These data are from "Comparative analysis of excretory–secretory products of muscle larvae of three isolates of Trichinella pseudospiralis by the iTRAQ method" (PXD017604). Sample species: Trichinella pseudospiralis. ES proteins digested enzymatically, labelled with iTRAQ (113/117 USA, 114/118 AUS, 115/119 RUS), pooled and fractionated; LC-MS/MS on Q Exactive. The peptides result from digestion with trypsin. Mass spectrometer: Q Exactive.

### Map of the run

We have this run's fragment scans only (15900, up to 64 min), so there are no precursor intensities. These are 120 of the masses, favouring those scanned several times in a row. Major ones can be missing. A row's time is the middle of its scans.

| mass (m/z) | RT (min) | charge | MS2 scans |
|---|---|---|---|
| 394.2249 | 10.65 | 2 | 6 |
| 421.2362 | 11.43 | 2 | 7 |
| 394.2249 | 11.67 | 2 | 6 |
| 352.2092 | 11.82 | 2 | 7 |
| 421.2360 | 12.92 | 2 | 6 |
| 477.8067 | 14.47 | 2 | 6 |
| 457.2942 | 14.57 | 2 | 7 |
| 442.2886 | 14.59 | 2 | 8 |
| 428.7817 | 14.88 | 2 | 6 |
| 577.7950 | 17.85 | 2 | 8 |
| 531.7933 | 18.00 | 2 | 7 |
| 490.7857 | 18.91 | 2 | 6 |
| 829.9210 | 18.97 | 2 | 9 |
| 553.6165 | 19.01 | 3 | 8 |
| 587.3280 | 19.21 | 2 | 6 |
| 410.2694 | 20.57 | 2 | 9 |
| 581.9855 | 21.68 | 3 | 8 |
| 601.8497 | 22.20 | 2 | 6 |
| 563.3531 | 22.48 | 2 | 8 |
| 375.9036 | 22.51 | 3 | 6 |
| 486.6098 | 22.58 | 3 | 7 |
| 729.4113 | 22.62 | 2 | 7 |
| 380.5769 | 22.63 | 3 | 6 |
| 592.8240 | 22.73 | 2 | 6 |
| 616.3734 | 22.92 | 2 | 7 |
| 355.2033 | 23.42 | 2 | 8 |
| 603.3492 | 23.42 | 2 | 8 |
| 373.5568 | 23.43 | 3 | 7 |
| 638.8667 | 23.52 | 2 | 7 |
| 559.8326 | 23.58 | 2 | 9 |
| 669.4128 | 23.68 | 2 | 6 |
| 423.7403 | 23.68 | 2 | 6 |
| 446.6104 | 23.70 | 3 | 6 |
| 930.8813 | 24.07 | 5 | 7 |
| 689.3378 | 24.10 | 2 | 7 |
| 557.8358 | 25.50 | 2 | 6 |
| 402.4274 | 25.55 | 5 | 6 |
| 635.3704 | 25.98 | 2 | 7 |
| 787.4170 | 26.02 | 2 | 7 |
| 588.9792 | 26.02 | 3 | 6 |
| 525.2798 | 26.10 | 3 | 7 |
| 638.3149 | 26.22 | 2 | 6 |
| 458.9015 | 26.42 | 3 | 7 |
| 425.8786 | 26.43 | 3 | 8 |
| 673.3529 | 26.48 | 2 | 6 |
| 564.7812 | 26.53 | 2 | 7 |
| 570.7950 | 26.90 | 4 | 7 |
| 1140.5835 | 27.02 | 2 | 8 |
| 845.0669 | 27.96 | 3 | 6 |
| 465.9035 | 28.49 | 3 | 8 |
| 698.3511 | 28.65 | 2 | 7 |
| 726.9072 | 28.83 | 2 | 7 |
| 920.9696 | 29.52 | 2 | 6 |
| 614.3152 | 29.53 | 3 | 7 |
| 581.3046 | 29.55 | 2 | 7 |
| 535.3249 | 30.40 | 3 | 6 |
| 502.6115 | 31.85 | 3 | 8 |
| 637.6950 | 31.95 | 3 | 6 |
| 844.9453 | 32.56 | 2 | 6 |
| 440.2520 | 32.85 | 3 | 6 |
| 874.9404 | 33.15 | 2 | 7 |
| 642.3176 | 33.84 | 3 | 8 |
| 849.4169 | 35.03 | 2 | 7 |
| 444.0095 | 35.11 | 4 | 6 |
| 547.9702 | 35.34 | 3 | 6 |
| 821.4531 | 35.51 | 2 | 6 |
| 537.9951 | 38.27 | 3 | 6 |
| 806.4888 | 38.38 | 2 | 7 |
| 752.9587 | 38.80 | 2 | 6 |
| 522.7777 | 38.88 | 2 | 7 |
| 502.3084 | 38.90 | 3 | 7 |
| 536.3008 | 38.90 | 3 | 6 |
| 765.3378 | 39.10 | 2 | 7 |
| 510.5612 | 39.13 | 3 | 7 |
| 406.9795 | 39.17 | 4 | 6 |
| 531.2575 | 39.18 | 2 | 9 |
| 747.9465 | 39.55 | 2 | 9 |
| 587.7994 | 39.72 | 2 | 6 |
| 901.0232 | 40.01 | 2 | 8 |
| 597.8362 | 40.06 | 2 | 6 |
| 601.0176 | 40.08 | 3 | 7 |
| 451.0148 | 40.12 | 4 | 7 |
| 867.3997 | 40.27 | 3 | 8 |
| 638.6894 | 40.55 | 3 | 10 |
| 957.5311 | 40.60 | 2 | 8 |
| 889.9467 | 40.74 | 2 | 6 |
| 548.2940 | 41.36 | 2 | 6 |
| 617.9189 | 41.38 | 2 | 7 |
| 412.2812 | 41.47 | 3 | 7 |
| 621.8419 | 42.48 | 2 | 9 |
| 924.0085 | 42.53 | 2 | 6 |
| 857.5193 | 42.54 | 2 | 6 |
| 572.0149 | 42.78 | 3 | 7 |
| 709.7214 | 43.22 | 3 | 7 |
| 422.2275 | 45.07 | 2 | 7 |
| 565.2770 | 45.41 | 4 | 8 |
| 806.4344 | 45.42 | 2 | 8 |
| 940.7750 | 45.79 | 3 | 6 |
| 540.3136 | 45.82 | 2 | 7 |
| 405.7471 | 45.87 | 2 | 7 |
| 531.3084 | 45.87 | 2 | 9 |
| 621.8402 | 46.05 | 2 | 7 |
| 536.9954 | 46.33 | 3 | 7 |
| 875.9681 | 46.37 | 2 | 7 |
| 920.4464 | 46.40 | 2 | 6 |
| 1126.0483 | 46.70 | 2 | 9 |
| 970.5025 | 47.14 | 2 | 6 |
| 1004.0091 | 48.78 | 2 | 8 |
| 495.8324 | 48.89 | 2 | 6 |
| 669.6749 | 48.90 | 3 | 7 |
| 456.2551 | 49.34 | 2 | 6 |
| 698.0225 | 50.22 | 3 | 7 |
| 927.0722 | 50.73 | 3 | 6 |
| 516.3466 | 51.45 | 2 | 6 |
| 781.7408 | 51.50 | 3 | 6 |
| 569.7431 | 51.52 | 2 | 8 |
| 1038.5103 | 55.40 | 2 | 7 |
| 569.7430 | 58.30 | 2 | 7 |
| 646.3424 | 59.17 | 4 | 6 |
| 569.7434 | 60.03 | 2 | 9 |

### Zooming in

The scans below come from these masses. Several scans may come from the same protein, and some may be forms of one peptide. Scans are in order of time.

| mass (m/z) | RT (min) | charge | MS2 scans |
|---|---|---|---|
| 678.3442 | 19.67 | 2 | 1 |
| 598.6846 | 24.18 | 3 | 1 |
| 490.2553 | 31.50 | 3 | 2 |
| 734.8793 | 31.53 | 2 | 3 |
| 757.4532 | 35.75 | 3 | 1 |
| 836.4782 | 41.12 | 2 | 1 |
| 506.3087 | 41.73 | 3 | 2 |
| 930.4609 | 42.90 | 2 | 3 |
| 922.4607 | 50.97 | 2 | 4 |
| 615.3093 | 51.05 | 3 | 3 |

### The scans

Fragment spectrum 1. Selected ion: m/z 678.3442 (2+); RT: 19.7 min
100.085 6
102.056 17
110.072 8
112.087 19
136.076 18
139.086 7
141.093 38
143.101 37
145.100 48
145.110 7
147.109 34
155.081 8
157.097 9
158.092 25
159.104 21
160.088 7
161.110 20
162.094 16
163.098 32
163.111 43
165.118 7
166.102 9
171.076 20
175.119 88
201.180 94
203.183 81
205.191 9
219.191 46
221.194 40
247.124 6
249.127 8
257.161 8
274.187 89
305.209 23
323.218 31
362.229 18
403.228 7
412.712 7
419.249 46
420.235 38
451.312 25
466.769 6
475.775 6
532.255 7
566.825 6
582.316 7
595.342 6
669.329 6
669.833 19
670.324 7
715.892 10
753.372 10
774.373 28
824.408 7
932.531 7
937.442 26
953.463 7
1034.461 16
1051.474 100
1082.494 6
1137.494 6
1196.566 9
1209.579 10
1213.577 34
Rank 1: [iTRAQ8plex]-NYGNAEEVR (high, 99%)
Assignments:
imm E 102.056
imm R-NH3 112.087
imm Y 136.076
y1-NH3+ 158.092
y1+ 175.119
y2-NH3+ 257.161
y2+ 274.187
tag ion 305.209
y3+ 403.228
b1+ 419.249
b2+ 582.316
parent-H2O++ 669.329
parent-NH3++ 669.833
b4+ 753.372
y7+ 774.373
b5+ 824.408
y8+ 937.442
b6+ 953.463
b7+ 1082.494

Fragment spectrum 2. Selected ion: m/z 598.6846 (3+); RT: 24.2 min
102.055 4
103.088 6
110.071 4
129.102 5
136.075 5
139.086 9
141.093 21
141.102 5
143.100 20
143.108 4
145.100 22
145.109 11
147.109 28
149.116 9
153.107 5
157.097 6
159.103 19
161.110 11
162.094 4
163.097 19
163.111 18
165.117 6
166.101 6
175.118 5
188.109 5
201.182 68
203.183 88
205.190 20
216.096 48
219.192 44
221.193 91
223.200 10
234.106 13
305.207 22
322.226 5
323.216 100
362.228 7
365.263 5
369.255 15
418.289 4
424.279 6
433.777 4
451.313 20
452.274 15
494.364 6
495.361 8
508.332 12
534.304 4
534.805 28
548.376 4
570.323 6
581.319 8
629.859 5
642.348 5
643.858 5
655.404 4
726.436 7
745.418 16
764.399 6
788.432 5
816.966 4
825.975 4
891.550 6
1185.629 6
Rank 1: [iTRAQ8plex]-K[iTRAQ8plex]ESDAFGK[iTRAQ8plex] (fairly high, 90%)
Assignments:
imm E 102.055
tag ion 305.207
b1++ 369.255
b2++ 433.777
y1+ 451.313
y2+ 508.332
b4++ 534.805
b5++ 570.323
b6++ 643.858
y3+ 655.404
y4+ 726.436

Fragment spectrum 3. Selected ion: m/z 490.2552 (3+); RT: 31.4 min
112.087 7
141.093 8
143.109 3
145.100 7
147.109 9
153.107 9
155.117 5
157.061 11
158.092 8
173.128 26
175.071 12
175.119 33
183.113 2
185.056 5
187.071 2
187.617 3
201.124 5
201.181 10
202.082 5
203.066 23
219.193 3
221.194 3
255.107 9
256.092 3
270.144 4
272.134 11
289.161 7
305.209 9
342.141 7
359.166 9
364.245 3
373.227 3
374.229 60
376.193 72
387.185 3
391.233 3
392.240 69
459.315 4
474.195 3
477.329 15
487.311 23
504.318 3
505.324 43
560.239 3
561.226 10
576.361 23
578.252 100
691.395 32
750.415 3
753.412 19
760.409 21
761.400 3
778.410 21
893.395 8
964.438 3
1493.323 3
Rank 1: [iTRAQ8plex]-SIADSLSDSNR (high, 99%)
Assignments:
imm R-NH3 112.087
y1-NH3+ 158.092
int(SL-CO) 173.128
int(DS-CO) 175.071
y1+ 175.119
int(SL-H2O) 183.113
int(DS-H2O) 185.056
int(AD) 187.071
int(SL) 201.124
int(SN) 202.082
int(DS) 203.066
y2-NH3+ 272.134
y2+ 289.161
tag ion 305.209
y3-NH3+ 359.166
a1+ 364.245
y3+ 376.193
int(IADS) 387.185
b1+ 392.240
y4-NH3+ 474.195
a2+ 477.329
b2-H2O+ 487.311
b2+ 505.324
y5-H2O+ 560.239
y5-NH3+ 561.226
b3+ 576.361
y5+ 578.252
b4+ 691.395
b5-H2O+ 760.409
b5+ 778.410
y8+ 893.395
y9+ 964.438

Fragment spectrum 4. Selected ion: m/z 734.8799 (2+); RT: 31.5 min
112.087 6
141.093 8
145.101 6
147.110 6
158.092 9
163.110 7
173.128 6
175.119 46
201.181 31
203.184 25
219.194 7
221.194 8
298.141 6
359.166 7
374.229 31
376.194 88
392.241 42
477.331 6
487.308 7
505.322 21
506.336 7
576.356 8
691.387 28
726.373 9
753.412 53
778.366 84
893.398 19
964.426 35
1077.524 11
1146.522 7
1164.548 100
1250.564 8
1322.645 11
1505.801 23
Same neutral mass as scan 3, at another charge and at about the same time. Shared peaks include that scan's b1+, b2+, b3+, b4+, y1+, y3+, y8+ and y9+.
Rank 1: [iTRAQ8plex]-SIADSLSDSNR (high, 99%)
Assignments:
imm R-NH3 112.087
y1-NH3+ 158.092
y1+ 175.119
y3-NH3+ 359.166
y3+ 376.194
b1+ 392.241
a2+ 477.331
b2-H2O+ 487.308
b2+ 505.322
b3+ 576.356
b4+ 691.387
parent-NH3++ 726.373
y7+ 778.366
y8+ 893.398
y9+ 964.426
y10+ 1077.524

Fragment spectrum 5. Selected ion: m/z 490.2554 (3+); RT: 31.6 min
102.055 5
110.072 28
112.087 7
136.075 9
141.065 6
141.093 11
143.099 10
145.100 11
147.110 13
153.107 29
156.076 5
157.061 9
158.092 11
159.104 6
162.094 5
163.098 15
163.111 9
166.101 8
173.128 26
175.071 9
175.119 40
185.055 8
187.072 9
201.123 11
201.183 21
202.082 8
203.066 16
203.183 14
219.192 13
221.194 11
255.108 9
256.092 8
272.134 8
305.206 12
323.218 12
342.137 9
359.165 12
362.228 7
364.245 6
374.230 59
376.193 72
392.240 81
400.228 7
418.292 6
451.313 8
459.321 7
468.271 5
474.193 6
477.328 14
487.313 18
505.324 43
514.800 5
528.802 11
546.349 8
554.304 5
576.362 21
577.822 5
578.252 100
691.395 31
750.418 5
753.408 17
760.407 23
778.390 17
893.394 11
Same precursor as scan 3 and at about the same time. Shared peaks include that scan's b1+, b2+, b3+, b4+, y1+, y3+, y5+ and y8+.
Rank 1: [iTRAQ8plex]-SIADSLSDSNR (high, 99%)
Assignments:
imm R-NH3 112.087
y1-NH3+ 158.092
int(SL-CO) 173.128
int(DS-CO) 175.071
y1+ 175.119
int(DS-H2O) 185.055
int(AD) 187.072
int(SL) 201.123
int(SN) 202.082
int(DS) 203.066
y2-NH3+ 272.134
y3-NH3+ 359.165
a1+ 364.245
y3+ 376.193
b1+ 392.240
y4-NH3+ 474.193
a2+ 477.328
b2-H2O+ 487.313
b2+ 505.324
b3+ 576.362
y5+ 578.252
b4+ 691.395
b5-H2O+ 760.407
y8+ 893.394

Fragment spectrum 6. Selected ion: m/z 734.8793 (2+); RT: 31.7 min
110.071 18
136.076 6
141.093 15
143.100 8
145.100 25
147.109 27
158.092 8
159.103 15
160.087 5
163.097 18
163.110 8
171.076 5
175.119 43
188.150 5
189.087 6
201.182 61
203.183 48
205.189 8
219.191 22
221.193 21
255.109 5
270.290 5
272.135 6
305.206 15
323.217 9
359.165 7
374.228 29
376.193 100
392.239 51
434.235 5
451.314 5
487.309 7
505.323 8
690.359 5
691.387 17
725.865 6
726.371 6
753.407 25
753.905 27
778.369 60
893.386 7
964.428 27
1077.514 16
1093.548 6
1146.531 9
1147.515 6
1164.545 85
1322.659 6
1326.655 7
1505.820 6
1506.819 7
The same neutral mass as scan 3, at another charge and at about the same time. The peaks in common include that scan's b1+, b2+, b4+, y1+, y3+, y8+ and y9+.
Rank 1: [iTRAQ8plex]-SIADSLSDSNR (high, 99%)
Assignments:
y1-NH3+ 158.092
y1+ 175.119
y2-NH3+ 272.135
y3-NH3+ 359.165
y3+ 376.193
b1+ 392.239
b2-H2O+ 487.309
b2+ 505.323
b4+ 691.387
parent-H2O++ 725.865
parent-NH3++ 726.371
y7+ 778.369
y8+ 893.386
y9+ 964.428
y10+ 1077.514
b8+ 1093.548

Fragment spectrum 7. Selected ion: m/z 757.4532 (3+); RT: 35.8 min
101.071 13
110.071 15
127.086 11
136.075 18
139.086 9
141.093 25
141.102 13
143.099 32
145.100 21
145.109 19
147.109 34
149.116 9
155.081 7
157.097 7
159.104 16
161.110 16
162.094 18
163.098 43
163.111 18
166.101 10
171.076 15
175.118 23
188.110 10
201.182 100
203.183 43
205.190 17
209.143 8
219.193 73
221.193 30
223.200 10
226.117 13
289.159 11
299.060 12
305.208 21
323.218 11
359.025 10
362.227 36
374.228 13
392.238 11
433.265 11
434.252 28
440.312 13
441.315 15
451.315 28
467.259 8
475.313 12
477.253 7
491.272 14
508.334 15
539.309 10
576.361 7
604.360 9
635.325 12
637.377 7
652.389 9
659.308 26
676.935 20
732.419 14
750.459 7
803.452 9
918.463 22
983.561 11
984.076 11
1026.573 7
Rank 1: [iTRAQ8plex]-EGIQAN[Deamidated]GLK[iTRAQ8plex]LEGK[iTRAQ8plex] (fairly high, 90%)
Assignments:
imm Q 101.071
tag ion 305.208
b1+ 434.252
y1+ 451.315
b2+ 491.272
y2+ 508.334
a3+ 576.361
b3+ 604.360
y3+ 637.377
y7++ 676.935
b4+ 732.419
y4+ 750.459
b5+ 803.452

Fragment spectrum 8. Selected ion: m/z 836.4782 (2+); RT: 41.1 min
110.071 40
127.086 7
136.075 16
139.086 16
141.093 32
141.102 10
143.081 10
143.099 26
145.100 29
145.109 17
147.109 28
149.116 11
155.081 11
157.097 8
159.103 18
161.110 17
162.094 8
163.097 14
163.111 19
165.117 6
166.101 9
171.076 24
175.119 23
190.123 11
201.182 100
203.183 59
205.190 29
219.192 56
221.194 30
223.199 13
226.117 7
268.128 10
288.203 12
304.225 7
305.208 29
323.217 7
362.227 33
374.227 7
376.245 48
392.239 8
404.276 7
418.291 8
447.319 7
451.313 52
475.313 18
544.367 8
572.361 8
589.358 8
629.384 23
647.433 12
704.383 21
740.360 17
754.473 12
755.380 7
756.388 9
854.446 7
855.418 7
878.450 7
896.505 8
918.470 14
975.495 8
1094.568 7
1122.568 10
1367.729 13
Rank 1: [iTRAQ8plex]-AVNDVDGFVK[iTRAQ8plex] (fairly high, 95%)
Assignments:
tag ion 305.208
b1+ 376.245
a2+ 447.319
y1+ 451.313
b2+ 475.313
b3+ 589.358
b4+ 704.383
y4+ 754.473
b6+ 918.470
b7+ 975.495
a8+ 1094.568
b8+ 1122.568

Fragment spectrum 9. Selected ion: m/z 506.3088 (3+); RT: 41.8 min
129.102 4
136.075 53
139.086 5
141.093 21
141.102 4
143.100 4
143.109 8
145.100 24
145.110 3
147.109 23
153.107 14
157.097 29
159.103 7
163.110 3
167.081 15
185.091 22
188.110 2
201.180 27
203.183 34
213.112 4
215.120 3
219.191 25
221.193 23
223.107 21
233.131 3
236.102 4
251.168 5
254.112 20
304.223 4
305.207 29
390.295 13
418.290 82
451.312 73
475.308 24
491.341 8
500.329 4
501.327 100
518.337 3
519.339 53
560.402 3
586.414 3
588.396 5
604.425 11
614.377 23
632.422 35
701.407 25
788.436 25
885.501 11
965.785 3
Rank 1: [iTRAQ8plex]-LTLPSSYK[iTRAQ8plex] (high, 99%)
Assignments:
imm Y 136.075
int(PS-CO) 157.097
int(PS-H2O) 167.081
int(PS) 185.091
tag ion 305.207
a1+ 390.295
b1+ 418.290
y1+ 451.312
a2+ 491.341
b2-H2O+ 501.327
b2+ 519.339
a3+ 604.425
y2+ 614.377
b3+ 632.422
y3+ 701.407
y4+ 788.436
y5+ 885.501

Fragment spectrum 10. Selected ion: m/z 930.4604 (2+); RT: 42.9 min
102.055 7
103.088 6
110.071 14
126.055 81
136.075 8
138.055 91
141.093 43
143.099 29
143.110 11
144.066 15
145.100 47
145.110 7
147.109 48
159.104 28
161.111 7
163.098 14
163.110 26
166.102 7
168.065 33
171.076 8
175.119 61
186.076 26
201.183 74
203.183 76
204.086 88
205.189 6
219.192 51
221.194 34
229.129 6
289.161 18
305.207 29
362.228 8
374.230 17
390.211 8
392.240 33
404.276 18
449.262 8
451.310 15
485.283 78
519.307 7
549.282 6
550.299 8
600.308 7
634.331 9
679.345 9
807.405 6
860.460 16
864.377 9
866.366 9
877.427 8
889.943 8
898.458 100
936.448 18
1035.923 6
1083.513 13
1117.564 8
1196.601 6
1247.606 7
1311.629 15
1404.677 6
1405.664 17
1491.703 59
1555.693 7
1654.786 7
Rank 1: [iTRAQ8plex]-SGTEQEFIDM[Oxidation]VQR (fairly high, 90%)
Assignments:
imm E 102.055
y1+ 175.119
b1+ 392.240
b2+ 449.262
y4+ 549.282
b3+ 550.299
y5-CH4SO+ 600.308
b4+ 679.345
b5+ 807.405
y7-CH4SO+ 860.460
b6+ 936.448
b7+ 1083.513
b8+ 1196.601
b9+ 1311.629

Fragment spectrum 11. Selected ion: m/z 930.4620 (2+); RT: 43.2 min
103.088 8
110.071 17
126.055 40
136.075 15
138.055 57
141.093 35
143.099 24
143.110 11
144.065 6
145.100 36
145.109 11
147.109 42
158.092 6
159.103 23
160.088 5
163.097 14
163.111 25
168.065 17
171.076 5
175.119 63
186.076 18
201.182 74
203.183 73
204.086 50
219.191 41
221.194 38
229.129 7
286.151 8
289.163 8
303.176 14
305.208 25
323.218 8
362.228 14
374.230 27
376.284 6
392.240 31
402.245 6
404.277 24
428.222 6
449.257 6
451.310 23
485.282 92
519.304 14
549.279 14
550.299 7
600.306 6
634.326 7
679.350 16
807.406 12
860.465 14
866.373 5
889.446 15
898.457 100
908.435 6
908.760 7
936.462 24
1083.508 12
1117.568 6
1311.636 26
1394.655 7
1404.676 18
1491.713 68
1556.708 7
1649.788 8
Same precursor as scan 10 and at about the same time. Shared peaks include scan 10's b2+, b4+, b5+, b6+, b7+, b9+, y1+ and y4+.
Rank 1: [iTRAQ8plex]-SGTEQEFIDM[Oxidation]VQR (high, 99%)
Assignments:
y1-NH3+ 158.092
y1+ 175.119
y2-NH3+ 286.151
y2+ 303.176
b1+ 392.240
y3+ 402.245
b2+ 449.257
y4-CH4SO+ 485.282
y4+ 549.279
y5-CH4SO+ 600.306
b4+ 679.350
b5+ 807.406
parent-CH4SO++ 898.457
b6+ 936.462
b7+ 1083.508
b9+ 1311.636
y12-CH4SO+ 1404.676

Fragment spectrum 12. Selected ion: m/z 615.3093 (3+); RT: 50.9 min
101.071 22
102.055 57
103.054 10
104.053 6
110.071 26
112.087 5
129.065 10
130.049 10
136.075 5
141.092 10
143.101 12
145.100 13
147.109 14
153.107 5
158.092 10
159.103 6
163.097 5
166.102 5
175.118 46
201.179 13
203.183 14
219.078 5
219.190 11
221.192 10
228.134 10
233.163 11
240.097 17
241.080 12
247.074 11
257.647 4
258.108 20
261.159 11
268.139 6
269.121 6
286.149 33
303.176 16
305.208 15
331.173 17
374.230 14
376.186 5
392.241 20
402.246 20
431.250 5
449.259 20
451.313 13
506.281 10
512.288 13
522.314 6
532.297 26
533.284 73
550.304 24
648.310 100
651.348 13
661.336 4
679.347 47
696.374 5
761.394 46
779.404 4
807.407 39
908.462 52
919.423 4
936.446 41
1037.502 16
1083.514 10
Against scan 10, this peptide measures about 16.00 Da lighter. The peaks in common include scan 10's b1+, b2+, b3+, b4+, b5+, b6+, b7+ and y1+. Shifted by that mass: scan 10's y4+ to 533.284.
Rank 1: [iTRAQ8plex]-SGTEQEFIDMVQR (high, 99%)
Assignments:
imm Q 101.071
imm E 102.055
imm M 104.053
imm R-NH3 112.087
y1-NH3+ 158.092
y1+ 175.118
int(DM-CO) 219.078
int(VQ) 228.134
int(FI-CO) 233.163
int(EQ-H2O) 240.097
int(DM) 247.074
int(EQ) 258.108
int(FI) 261.159
y2-NH3+ 286.149
y2+ 303.176
int(FID) 376.186
b1+ 392.241
y3+ 402.246
b2-H2O+ 431.250
b2+ 449.259
a3+ 522.314
b3-H2O+ 532.297
y4+ 533.284
b3+ 550.304
y5+ 648.310
b4-H2O+ 661.336
b4+ 679.347
y6+ 761.394
b5+ 807.407
y7+ 908.462
b6-NH3+ 919.423
b6+ 936.446
y8+ 1037.502
b7+ 1083.514

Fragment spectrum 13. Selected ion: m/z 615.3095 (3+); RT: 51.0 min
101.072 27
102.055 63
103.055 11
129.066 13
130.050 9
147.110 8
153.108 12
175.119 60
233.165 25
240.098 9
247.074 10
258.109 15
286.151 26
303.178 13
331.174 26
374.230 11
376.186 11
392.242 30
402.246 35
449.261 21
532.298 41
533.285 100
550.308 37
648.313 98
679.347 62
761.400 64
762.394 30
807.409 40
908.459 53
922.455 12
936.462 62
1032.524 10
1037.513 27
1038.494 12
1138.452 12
Same precursor as scan 12 and at about the same time. Shared peaks include scan 12's y1+, y2+, y3+, y4+, y5+, y6+, y7+ and y8+.
Rank 1: [iTRAQ8plex]-SGTEQEFIDMVQR (high, 99%)
Assignments:
imm Q 101.072
imm E 102.055
y1+ 175.119
int(EQ-H2O) 240.098
int(DM) 247.074
int(EQ) 258.109
y2-NH3+ 286.151
y2+ 303.178
int(FID) 376.186
b1+ 392.242
y3+ 402.246
b2+ 449.261
b3-H2O+ 532.298
y4+ 533.285
b3+ 550.308
y5+ 648.313
b4+ 679.347
y6+ 761.400
b5+ 807.409
y7+ 908.459
parent++ 922.455
b6+ 936.462
y8+ 1037.513

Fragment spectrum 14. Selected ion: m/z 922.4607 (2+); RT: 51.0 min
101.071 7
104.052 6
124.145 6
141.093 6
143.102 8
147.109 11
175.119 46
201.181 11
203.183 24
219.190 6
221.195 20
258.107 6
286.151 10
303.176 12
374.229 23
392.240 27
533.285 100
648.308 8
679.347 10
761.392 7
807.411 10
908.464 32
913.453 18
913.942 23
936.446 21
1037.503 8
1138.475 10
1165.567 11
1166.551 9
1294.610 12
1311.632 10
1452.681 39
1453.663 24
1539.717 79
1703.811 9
Same neutral mass as scan 13, in a different charge state and at about the same time. Shared peaks include that scan's b6+, y1+, y2+, y4+, y5+, y6+, y7+ and y8+.
Rank 1: [iTRAQ8plex]-SGTEQEFIDMVQR (high, 99%)
Assignments:
imm Q 101.071
imm M 104.052
y1+ 175.119
int(EQ) 258.107
y2-NH3+ 286.151
y2+ 303.176
b1+ 392.240
y4+ 533.285
y5+ 648.308
b4+ 679.347
y6+ 761.392
b5+ 807.411
y7+ 908.464
parent-H2O++ 913.453
parent-NH3++ 913.942
b6+ 936.446
y8+ 1037.503
y9+ 1165.567
y10+ 1294.610
b9+ 1311.632
y12+ 1452.681

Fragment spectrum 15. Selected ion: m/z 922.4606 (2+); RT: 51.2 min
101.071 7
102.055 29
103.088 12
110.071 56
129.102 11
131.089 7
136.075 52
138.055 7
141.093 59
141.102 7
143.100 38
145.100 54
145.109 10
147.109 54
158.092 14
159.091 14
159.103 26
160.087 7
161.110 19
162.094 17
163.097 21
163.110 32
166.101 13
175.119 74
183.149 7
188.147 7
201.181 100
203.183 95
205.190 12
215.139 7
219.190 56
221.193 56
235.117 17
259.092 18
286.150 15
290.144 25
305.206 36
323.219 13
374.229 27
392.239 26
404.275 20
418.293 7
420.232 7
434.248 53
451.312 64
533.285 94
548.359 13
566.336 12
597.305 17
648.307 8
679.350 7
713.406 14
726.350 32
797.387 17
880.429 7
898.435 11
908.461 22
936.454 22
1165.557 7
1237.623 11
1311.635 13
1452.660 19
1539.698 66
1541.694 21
Same neutral mass as scan 13, in a different charge state and at about the same time. Recurring here: scan 13's b1+, b4+, b6+, y1+, y4+, y5+ and y7+.
Rank 1: [iTRAQ8plex]-SGTEQEFIDMVQR (high, 99%)
Assignments:
imm Q 101.071
imm E 102.055
y1-NH3+ 158.092
y1+ 175.119
y2-NH3+ 286.150
b1+ 392.239
y4+ 533.285
y5+ 648.307
b4+ 679.350
y7+ 908.461
b6+ 936.454
y9+ 1165.557
b9+ 1311.635
y12+ 1452.660

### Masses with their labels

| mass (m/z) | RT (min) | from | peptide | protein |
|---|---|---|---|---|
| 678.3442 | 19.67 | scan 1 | [iTRAQ8plex]-NYGNAEEVR | Amy2 |
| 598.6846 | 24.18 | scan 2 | [iTRAQ8plex]-K[iTRAQ8plex]ESDAFGK[iTRAQ8plex] | Uncharacterized protein (A0A0V1JAJ5) |
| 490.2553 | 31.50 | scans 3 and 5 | [iTRAQ8plex]-SIADSLSDSNR | Uncharacterized protein (A0A0V1JAJ5) |
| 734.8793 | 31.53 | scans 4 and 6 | [iTRAQ8plex]-SIADSLSDSNR | Uncharacterized protein (A0A0V1JAJ5) |
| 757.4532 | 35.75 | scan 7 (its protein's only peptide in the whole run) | [iTRAQ8plex]-EGIQAN[Deamidated]GLK[iTRAQ8plex]LEGK[iTRAQ8plex] | pfn-3 (rests on one peptide) |
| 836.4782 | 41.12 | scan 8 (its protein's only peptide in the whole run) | [iTRAQ8plex]-AVNDVDGFVK[iTRAQ8plex] | DLD (rests on one peptide) |
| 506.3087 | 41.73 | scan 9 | [iTRAQ8plex]-LTLPSSYK[iTRAQ8plex] | Amy2 |
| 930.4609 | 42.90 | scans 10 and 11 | [iTRAQ8plex]-SGTEQEFIDM[Oxidation]VQR | Amy2 |
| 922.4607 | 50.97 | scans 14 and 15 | [iTRAQ8plex]-SGTEQEFIDMVQR | Amy2 |
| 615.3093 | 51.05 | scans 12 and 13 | [iTRAQ8plex]-SGTEQEFIDMVQR | Amy2 |

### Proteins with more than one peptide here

- Scans 1, 9, 10, 11, 12, 13, 14 and 15: 3 peptides of Alpha-amylase (Amy2, A0A0V1FDS7). These scans cover residues 104-116, 178-186 and 514-521 of its 730 residues.
- Scans 2, 3, 4, 5 and 6: 2 peptides of Uncharacterized protein (T4B_2638, A0A0V1JAJ5). These scans cover residues 55-65 and 75-82 of its 128 residues.